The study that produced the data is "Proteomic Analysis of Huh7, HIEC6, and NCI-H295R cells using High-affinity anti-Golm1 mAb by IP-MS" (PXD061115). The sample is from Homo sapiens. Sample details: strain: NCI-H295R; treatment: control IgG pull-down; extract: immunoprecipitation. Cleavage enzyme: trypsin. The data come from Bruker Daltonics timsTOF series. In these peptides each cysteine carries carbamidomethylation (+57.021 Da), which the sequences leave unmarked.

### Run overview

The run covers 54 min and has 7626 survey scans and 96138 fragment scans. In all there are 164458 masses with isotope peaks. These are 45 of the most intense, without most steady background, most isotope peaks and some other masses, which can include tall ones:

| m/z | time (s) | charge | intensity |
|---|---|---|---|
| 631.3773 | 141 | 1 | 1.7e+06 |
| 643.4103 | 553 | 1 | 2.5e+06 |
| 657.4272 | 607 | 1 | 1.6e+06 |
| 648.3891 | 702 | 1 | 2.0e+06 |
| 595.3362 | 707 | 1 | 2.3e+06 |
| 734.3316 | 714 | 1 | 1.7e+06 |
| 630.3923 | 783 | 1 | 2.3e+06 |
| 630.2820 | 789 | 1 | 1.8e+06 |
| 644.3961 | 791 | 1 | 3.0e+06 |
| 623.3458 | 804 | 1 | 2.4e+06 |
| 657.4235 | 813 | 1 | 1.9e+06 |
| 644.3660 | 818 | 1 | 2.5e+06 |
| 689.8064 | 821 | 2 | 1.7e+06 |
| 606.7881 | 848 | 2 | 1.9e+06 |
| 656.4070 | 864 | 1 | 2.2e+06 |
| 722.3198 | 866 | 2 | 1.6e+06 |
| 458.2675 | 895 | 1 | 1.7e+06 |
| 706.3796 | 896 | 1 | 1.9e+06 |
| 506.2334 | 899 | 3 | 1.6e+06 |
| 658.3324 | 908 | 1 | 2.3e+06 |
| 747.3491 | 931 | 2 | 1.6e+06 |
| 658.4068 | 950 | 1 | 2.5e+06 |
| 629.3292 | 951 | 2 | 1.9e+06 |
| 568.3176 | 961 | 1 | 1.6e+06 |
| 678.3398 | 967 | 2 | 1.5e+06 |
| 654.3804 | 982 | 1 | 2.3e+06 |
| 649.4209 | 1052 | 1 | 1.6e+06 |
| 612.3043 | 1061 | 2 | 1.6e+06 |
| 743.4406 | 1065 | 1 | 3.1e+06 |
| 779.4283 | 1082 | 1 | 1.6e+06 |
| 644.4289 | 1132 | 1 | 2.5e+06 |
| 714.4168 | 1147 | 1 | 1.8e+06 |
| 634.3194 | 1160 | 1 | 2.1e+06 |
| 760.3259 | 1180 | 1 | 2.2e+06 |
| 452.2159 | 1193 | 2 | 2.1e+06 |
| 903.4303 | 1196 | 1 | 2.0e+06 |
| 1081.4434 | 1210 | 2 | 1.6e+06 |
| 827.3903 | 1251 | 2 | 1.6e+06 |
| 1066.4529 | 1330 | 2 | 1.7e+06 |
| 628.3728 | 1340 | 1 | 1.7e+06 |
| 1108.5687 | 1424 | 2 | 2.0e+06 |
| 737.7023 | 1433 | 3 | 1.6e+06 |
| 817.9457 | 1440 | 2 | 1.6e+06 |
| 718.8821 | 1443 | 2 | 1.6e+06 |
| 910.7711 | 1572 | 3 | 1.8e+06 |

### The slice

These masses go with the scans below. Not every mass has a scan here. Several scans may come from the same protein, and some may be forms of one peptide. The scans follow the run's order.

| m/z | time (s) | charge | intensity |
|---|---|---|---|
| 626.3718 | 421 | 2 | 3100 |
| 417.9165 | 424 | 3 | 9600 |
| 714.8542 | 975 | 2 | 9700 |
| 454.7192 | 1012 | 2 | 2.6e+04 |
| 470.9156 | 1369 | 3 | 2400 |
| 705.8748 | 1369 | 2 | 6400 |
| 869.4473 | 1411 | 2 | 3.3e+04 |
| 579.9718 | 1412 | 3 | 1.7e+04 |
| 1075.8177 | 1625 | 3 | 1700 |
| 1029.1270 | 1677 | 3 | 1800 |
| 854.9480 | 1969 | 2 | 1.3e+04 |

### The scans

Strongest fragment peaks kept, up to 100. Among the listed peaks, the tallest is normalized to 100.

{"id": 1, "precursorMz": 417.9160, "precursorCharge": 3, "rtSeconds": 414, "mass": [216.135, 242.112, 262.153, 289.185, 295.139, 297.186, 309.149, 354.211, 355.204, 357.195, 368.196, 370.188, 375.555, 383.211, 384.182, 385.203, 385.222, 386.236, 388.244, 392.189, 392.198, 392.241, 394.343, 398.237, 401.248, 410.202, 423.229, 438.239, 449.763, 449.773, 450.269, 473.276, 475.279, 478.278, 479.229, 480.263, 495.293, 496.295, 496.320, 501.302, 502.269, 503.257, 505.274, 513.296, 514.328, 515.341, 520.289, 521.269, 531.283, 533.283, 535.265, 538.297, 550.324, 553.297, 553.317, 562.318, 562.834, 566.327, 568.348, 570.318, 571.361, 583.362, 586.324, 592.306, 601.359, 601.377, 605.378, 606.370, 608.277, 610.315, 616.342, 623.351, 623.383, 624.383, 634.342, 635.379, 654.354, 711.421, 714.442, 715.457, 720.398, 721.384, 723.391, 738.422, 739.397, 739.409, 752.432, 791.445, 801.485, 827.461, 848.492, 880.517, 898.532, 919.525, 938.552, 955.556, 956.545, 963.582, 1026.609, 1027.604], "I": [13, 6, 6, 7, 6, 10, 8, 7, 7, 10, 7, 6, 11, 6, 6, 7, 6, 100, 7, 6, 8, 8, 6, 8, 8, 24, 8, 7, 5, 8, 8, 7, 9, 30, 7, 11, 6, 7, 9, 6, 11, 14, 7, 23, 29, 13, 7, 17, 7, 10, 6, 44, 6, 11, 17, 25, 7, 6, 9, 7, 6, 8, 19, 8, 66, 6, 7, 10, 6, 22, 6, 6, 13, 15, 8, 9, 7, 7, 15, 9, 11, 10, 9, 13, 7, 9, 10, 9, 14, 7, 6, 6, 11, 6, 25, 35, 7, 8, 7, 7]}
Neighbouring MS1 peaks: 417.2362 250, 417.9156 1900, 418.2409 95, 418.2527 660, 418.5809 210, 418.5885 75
Identified fragments: [(289.185, "y_3"), (386.236, "y_4"), (514.328, "y_5"), (601.359, "y_6"), (714.442, "y_7"), (801.485, "y_8"), (401.248, "y_8^2+"), (898.532, "y_9"), (449.773, "y_9^2+"), (955.556, "y_10"), (478.278, "y_10^2+"), (1026.609, "y_11"), (562.318, "y_12^2+"), (297.186, "b_3"), (354.211, "b_4"), (538.297, "b_6"), (738.422, "b_8"), (553.317, "b_12^2+"), (583.362, "y_6-H2O"), (392.241, "y_8-H2O^2+"), (880.517, "y_9-H2O"), (505.274, "y_11-NH3^2+"), (520.289, "b_6-H2O"), (521.269, "b_6-NH3"), (634.342, "b_7-NH3"), (720.398, "b_8-H2O"), (721.384, "b_8-NH3"), (848.492, "b_9-H2O"), (473.276, "b_10-H2O^2+"), (216.135, "int. SK"), (242.112, "int. GPS"), (385.203, "int. PSIS"), (410.202, "int. PAGPS"), (513.296, "int. PSISK"), (1027.604, "y_11 iso1")]
Putative IDs:
1. KPAGPSISKPAAK [confident, 99%]
Protein: Myosin light chain 6B (MYL6B, P14649)

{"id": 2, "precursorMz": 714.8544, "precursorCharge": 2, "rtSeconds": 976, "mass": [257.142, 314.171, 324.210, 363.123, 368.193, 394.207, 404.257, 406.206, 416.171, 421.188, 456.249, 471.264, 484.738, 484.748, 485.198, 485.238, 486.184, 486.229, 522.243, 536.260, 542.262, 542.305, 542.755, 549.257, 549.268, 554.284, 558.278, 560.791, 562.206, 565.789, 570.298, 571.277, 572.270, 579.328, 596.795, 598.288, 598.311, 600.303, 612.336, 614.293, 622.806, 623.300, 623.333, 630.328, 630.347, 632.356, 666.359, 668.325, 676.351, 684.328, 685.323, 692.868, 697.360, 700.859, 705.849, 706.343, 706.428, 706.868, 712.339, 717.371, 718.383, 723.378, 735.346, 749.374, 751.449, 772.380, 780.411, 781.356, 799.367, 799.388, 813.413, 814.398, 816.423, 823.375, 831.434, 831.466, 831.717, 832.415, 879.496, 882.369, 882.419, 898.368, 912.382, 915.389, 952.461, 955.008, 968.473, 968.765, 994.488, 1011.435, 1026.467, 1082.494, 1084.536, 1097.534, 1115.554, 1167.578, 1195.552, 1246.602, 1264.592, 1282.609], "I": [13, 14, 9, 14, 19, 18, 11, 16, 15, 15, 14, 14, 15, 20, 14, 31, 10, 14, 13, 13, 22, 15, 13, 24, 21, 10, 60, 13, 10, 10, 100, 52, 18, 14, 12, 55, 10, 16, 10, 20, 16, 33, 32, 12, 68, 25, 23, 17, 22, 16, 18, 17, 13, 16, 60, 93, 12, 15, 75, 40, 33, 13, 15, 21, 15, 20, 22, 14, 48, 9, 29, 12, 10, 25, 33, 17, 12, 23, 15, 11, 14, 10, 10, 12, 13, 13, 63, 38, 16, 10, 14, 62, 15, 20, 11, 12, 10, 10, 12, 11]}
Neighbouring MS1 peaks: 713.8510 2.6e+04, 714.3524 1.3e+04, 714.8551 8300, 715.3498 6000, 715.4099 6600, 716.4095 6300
Identified fragments: none
Putative IDs: unknown

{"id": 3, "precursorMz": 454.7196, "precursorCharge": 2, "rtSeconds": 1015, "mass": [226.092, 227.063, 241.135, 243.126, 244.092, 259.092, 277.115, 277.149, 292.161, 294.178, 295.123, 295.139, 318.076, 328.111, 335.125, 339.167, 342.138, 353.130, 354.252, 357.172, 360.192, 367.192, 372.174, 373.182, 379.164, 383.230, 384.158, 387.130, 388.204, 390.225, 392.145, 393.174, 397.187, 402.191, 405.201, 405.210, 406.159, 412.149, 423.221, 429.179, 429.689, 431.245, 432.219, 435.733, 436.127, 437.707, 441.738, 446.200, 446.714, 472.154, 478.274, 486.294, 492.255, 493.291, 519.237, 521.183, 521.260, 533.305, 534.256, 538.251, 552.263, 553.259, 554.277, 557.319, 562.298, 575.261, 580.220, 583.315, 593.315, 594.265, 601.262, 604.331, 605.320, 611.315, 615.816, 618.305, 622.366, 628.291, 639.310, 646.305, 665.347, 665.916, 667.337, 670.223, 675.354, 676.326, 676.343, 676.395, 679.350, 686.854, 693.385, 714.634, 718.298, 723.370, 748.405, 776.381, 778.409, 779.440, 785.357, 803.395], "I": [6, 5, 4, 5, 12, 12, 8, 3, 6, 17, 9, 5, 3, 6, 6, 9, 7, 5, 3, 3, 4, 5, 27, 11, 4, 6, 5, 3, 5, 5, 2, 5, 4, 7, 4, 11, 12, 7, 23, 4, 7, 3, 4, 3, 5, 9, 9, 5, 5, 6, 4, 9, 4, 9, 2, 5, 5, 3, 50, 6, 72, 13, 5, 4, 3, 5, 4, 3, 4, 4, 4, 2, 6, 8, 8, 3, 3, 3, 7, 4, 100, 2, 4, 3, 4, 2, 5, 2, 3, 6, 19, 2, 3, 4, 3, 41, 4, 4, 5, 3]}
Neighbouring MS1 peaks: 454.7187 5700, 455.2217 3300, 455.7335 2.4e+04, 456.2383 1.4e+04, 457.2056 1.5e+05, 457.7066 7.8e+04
Identified fragments: [(294.178, "y_2"), (423.221, "y_3"), (552.263, "y_4"), (665.347, "y_5"), (244.092, "b_2"), (357.172, "b_3"), (277.149, "y_2-NH3"), (405.210, "y_3-H2O"), (534.256, "y_4-H2O"), (776.381, "y_6-NH3"), (388.204, "y_6-H2O^2+"), (227.063, "b_2-NH3"), (339.167, "b_3-H2O"), (446.200, "p-NH3^2+"), (259.092, "int. EE"), (277.115, "int. EF"), (372.174, "int. LEE"), (406.159, "int. EEF")]
Putative IDs:
1. DQLEEFK [probable, 85%]
2. DQIEEFK [unlikely, 5%]
Protein: Myosin light chain 6B (MYL6B, P14649) (or a close relative)

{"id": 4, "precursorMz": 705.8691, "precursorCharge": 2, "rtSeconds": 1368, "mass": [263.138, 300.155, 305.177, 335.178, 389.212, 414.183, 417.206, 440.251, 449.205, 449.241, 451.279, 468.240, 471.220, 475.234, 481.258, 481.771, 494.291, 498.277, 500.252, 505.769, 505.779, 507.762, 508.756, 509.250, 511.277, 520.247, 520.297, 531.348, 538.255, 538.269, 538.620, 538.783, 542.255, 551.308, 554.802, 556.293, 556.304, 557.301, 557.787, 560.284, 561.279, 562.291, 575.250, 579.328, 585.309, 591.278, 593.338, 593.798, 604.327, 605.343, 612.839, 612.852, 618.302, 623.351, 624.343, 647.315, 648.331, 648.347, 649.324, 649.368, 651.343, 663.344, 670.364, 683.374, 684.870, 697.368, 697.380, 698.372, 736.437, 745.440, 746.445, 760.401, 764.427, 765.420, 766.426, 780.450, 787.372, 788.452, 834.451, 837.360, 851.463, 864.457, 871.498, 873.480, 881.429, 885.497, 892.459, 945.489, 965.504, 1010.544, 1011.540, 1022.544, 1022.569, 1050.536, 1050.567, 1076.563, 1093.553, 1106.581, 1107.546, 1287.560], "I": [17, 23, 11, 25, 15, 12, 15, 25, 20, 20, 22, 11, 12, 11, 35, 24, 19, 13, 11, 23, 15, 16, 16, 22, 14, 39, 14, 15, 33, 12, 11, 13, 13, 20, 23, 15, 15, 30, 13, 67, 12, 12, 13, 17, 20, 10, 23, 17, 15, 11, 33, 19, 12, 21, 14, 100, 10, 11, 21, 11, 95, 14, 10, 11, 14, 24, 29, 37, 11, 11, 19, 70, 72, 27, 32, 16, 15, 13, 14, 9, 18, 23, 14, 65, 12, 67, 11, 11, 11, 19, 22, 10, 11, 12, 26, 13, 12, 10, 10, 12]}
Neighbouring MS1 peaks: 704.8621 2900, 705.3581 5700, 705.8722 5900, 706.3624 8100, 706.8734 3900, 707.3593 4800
Identified fragments: [(335.178, "y_3"), (560.284, "y_5"), (647.315, "y_6"), (760.401, "y_7"), (873.480, "y_8"), (1010.544, "y_9"), (505.779, "y_9^2+"), (556.304, "y_10^2+"), (612.839, "y_11^2+"), (670.364, "y_12^2+"), (300.155, "b_3"), (538.255, "b_5"), (651.343, "b_6"), (764.427, "b_7"), (851.463, "b_8"), (1076.563, "b_10"), (538.783, "b_10^2+"), (604.327, "y_11-NH3^2+"), (520.247, "b_5-H2O"), (623.351, "a_6"), (736.437, "a_7"), (697.368, "p-NH3^2+"), (1011.540, "y_9 iso1")]
Putative IDs:
1. ADLTHLLSPQMGK [confident, 99%]
Protein: Exportin-4 (XPO4, Q9C0E2)

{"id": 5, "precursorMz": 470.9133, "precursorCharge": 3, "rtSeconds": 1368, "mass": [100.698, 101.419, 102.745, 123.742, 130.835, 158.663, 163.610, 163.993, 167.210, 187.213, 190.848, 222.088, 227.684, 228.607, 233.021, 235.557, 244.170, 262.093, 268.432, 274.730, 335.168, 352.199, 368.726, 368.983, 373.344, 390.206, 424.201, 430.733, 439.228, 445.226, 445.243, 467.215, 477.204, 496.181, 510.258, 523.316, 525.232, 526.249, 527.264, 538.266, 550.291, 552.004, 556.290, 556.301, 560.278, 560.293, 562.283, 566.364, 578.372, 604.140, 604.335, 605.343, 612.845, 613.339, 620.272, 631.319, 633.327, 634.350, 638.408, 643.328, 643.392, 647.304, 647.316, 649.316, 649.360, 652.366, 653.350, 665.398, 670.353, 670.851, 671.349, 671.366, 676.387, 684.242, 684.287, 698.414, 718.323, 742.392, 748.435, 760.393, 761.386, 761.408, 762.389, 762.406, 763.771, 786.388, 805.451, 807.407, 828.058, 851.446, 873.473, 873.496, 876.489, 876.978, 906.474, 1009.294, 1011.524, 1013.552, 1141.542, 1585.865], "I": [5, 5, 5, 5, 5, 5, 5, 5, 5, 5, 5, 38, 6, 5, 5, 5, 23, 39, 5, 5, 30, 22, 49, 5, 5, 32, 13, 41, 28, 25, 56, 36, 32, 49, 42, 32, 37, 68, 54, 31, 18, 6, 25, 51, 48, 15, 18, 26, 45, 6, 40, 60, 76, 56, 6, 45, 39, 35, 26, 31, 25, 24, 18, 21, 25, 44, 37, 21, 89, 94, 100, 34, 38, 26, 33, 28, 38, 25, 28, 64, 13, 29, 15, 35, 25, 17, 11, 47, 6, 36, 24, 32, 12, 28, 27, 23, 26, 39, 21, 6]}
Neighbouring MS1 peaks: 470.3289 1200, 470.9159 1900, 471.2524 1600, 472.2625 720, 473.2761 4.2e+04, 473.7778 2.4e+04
The same neutral mass as scan 4, at another charge and at about the same time. Recurring here: that scan's b_8, y_5, y_6, y_7, y_8, y_10^2+, y_11^2+ and y_12^2+.
Identified fragments: [(335.168, "y_3"), (560.293, "y_5"), (647.316, "y_6"), (760.393, "y_7"), (873.496, "y_8"), (556.301, "y_10^2+"), (612.845, "y_11^2+"), (670.353, "y_12^2+"), (538.266, "b_5"), (851.446, "b_8"), (742.392, "y_7-H2O"), (604.335, "y_11-NH3^2+"), (633.327, "b_6-H2O"), (670.851, "y_12^2+ iso1"), (671.349, "y_12^2+ iso2")]
Putative IDs:
1. ADLTHLLSPQMGK [confident, 98%]
Protein: Exportin-4 (XPO4, Q9C0E2)

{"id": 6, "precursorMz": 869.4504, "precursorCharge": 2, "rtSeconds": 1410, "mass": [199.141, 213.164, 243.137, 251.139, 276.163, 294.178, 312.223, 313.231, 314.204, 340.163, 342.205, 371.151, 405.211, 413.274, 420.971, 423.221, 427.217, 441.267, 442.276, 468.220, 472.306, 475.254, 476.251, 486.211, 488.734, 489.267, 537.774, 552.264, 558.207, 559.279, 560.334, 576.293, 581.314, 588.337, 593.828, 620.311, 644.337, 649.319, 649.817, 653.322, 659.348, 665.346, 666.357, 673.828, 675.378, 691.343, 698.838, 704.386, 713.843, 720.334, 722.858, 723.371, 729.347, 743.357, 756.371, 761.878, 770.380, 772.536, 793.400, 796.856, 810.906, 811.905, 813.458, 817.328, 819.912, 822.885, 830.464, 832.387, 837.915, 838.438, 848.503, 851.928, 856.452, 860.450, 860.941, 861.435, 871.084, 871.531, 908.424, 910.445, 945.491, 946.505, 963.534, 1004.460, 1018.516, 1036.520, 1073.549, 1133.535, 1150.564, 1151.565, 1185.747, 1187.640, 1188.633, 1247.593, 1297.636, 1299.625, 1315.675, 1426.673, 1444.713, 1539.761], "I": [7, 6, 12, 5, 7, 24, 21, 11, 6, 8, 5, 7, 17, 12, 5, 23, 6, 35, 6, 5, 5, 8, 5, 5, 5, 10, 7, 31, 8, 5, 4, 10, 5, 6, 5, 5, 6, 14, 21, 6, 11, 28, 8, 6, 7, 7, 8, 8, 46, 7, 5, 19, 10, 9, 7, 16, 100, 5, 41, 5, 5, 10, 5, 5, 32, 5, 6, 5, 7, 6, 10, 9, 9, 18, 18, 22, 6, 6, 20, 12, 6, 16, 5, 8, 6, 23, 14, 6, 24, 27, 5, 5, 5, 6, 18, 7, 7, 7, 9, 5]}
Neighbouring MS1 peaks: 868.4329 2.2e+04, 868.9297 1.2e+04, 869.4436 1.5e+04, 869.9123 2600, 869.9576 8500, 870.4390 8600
Relative to scan 3, the neutral mass is about 829.46 Da heavier. Recurring here: scan 3's y_2, y_3, y_4 and y_5. Shifted by that mass: that scan's b_2 to 1073.549 (b_9 here).
Identified fragments: [(294.178, "y_2"), (423.221, "y_3"), (552.264, "y_4"), (665.346, "y_5"), (793.400, "y_6"), (908.424, "y_7"), (1036.520, "y_8"), (1150.564, "y_9"), (1297.636, "y_10"), (649.319, "y_10^2+"), (1426.673, "y_11"), (713.843, "y_11^2+"), (1539.761, "y_12"), (770.380, "y_12^2+"), (819.912, "y_13^2+"), (199.141, "b_2"), (312.223, "b_3"), (441.267, "b_4"), (588.337, "b_5"), (830.464, "b_7"), (945.491, "b_8"), (1073.549, "b_9"), (593.828, "b_10^2+"), (1315.675, "b_11"), (1444.713, "b_12"), (722.858, "b_12^2+"), (405.211, "y_3-H2O"), (1018.516, "y_8-H2O"), (1133.535, "y_9-NH3"), (761.878, "y_12-NH3^2+"), (810.906, "y_13-H2O^2+"), (649.817, "b_11-NH3^2+"), (413.274, "a_4"), (860.450, "p-H2O^2+"), (860.941, "p-NH3^2+"), (486.211, "int. DQLE"), (489.267, "int. VIEF"), (861.435, "p-NH3^2+ iso1"), (1151.565, "y_9 iso1")]
Putative IDs:
1. VVIEFNKDQLEEFK [confident, 99%]
Protein: Myosin light chain 6B (MYL6B, P14649)

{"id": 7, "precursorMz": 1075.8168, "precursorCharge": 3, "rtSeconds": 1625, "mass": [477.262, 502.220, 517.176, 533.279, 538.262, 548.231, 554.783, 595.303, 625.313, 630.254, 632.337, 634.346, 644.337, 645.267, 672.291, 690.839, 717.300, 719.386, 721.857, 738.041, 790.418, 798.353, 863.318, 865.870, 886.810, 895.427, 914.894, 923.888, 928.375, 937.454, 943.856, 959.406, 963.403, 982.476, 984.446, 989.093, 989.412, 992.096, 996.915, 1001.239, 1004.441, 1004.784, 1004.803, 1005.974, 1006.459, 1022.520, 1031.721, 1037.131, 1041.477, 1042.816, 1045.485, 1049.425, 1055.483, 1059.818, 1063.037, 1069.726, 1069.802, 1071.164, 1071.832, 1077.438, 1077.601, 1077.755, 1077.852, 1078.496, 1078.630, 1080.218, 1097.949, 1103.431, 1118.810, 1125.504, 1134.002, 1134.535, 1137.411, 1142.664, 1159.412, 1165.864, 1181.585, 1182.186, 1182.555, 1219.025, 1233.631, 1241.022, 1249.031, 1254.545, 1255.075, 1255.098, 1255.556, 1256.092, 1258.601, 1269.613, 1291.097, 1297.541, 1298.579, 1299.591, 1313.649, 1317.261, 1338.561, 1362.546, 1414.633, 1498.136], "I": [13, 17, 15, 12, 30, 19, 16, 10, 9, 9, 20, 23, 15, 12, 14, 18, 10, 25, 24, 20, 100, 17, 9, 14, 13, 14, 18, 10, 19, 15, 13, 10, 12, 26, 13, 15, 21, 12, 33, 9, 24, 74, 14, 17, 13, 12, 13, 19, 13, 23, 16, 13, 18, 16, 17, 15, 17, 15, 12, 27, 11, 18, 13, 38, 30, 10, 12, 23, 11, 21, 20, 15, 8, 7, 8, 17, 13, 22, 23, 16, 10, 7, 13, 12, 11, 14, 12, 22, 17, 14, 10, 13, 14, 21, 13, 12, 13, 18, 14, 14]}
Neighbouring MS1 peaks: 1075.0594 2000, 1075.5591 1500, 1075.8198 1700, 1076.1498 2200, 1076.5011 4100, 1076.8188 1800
Identified fragments: [(533.279, "y_5"), (632.337, "y_6"), (719.386, "y_7"), (790.418, "y_8"), (1233.631, "y_12"), (690.839, "y_13^2+"), (1134.002, "y_20^2+"), (1255.075, "y_22^2+"), (1298.579, "y_23^2+"), (517.176, "b_4"), (630.254, "b_5"), (717.300, "b_6"), (959.406, "b_8"), (996.915, "b_16^2+"), (1097.949, "b_18^2+"), (1297.541, "b_22^2+"), (1125.504, "y_20-NH3^2+"), (1338.561, "b_23-NH3^2+"), (1069.802, "p-H2O^3+")]
Putative IDs:
1. EEEEISELQEDDRDQFSDQLASVGMLGR [probable, 90%]
Protein: Exportin-4 (XPO4, Q9C0E2)

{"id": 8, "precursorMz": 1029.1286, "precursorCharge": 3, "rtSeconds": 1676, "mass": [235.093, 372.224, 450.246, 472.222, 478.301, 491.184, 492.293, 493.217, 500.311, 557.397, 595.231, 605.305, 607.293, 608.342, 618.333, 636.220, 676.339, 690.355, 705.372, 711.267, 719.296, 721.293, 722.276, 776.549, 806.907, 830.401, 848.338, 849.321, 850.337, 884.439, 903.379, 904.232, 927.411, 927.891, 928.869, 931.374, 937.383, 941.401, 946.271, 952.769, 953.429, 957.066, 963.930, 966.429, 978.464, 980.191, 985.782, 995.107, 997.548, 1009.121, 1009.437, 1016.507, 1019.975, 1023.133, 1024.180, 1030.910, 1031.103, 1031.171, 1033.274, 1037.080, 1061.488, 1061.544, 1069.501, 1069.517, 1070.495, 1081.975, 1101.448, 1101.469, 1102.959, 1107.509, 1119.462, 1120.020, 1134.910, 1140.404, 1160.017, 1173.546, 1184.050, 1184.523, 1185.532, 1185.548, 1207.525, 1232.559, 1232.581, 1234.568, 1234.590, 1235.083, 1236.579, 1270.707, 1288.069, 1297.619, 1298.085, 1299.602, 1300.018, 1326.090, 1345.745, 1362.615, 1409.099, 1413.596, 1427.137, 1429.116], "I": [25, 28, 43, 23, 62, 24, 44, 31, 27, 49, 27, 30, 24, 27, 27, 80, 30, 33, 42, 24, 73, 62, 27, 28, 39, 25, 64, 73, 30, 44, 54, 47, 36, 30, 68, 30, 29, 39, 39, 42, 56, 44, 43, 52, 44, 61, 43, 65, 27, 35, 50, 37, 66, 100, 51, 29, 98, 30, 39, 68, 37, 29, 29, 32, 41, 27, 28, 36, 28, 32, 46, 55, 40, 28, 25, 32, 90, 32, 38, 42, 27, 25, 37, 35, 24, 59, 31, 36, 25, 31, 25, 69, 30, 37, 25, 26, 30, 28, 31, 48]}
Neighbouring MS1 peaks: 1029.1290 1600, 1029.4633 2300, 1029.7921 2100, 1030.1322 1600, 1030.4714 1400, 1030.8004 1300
Identified fragments: [(478.301, "y_4"), (884.439, "y_7"), (997.548, "y_8"), (927.411, "y_16^2+"), (1184.050, "y_21^2+"), (1298.085, "y_23^2+"), (1362.615, "y_24^2+"), (1427.137, "y_25^2+"), (491.184, "b_4"), (719.296, "b_6"), (848.338, "b_7"), (1232.581, "b_11"), (1101.469, "b_20^2+"), (1413.596, "b_25^2+"), (931.374, "b_8-H2O"), (927.891, "b_17-NH3^2+"), (1023.133, "p-H2O^3+")]
Putative IDs:
1. MTEEEVETVLAGHEDSNGCINYEAFLK [probable, 90%]
Protein: Myosin light chain 6B (MYL6B, P14649)

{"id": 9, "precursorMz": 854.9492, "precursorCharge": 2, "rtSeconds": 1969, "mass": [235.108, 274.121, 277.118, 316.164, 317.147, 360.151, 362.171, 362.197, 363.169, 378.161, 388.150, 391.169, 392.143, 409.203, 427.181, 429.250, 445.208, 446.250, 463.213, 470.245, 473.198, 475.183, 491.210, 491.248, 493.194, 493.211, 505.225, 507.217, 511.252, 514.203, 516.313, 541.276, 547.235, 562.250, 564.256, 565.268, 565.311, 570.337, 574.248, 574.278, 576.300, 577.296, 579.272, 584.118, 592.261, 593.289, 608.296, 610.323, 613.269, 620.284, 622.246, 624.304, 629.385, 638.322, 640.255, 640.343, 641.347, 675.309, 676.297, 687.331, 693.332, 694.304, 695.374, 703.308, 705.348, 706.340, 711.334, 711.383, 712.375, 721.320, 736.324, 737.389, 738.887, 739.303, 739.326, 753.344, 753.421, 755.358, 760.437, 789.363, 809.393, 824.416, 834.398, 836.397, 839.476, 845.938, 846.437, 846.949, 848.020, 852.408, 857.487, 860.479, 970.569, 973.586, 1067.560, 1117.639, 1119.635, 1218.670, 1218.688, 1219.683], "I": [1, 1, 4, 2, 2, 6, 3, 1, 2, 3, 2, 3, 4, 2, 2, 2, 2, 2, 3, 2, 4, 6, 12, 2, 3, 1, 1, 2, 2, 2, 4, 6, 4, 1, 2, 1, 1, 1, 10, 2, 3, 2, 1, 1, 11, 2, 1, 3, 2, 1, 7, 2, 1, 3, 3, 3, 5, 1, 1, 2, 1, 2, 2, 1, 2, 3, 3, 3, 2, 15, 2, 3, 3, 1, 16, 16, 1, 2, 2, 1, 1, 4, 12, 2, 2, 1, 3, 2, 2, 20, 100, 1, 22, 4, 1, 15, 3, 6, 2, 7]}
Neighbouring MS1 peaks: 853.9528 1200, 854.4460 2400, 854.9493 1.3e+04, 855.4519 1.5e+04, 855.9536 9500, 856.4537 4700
Identified fragments: [(516.313, "y_5"), (760.437, "y_7"), (857.487, "y_8"), (429.250, "y_8^2+"), (970.569, "y_9"), (1117.639, "y_10"), (1218.688, "y_11"), (362.171, "b_3"), (491.210, "b_4"), (592.261, "b_5"), (739.326, "b_6"), (852.408, "b_7"), (738.887, "y_13-H2O^2+"), (473.198, "b_4-H2O"), (574.248, "b_5-H2O"), (721.320, "b_6-H2O"), (834.398, "b_7-H2O"), (711.334, "a_6"), (824.416, "a_7"), (845.938, "p-H2O^2+"), (846.437, "p-NH3^2+"), (277.118, "int. FE"), (392.143, "int. DFE"), (470.245, "int. PMLQ"), (491.248, "int. ETFL"), (493.194, "int. DFET"), (541.276, "int. PMLQA"), (640.343, "int. PMLQAV")]
Putative IDs:
1. VDFETFLPMLQAVAK [confident, 99%]
Protein: Myosin light chain 6B (MYL6B, P14649)

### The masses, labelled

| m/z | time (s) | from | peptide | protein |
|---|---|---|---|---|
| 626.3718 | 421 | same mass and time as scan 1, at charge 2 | KPAGPSISKPAAK | MYL6B |
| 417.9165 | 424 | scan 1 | KPAGPSISKPAAK | MYL6B |
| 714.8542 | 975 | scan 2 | unknown | - |
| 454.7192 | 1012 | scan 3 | DQLEEFK | MYL6B (or a close relative) |
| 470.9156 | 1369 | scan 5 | ADLTHLLSPQMGK | XPO4 |
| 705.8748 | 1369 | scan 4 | ADLTHLLSPQMGK | XPO4 |
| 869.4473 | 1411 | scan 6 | VVIEFNKDQLEEFK | MYL6B |
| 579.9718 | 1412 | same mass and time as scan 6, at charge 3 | VVIEFNKDQLEEFK | MYL6B |
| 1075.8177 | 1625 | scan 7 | EEEEISELQEDDRDQFSDQLASVGMLGR | XPO4 |
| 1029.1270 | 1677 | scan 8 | MTEEEVETVLAGHEDSNGCINYEAFLK | MYL6B |
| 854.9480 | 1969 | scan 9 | VDFETFLPMLQAVAK | MYL6B |

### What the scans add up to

- Scans 1, 3, 6, 8 and 9: 5 peptides of Myosin light chain 6B (MYL6B, P14649). These scans cover residues 11-23, 57-70, 122-136 and 177-203 of its 208 residues. 1 of the peptides could also come from a close relative.
- Scans 4, 5 and 7: 2 peptides of Exportin-4 (XPO4, Q9C0E2). These scans cover residues 459-486 and 624-636 of its 1151 residues.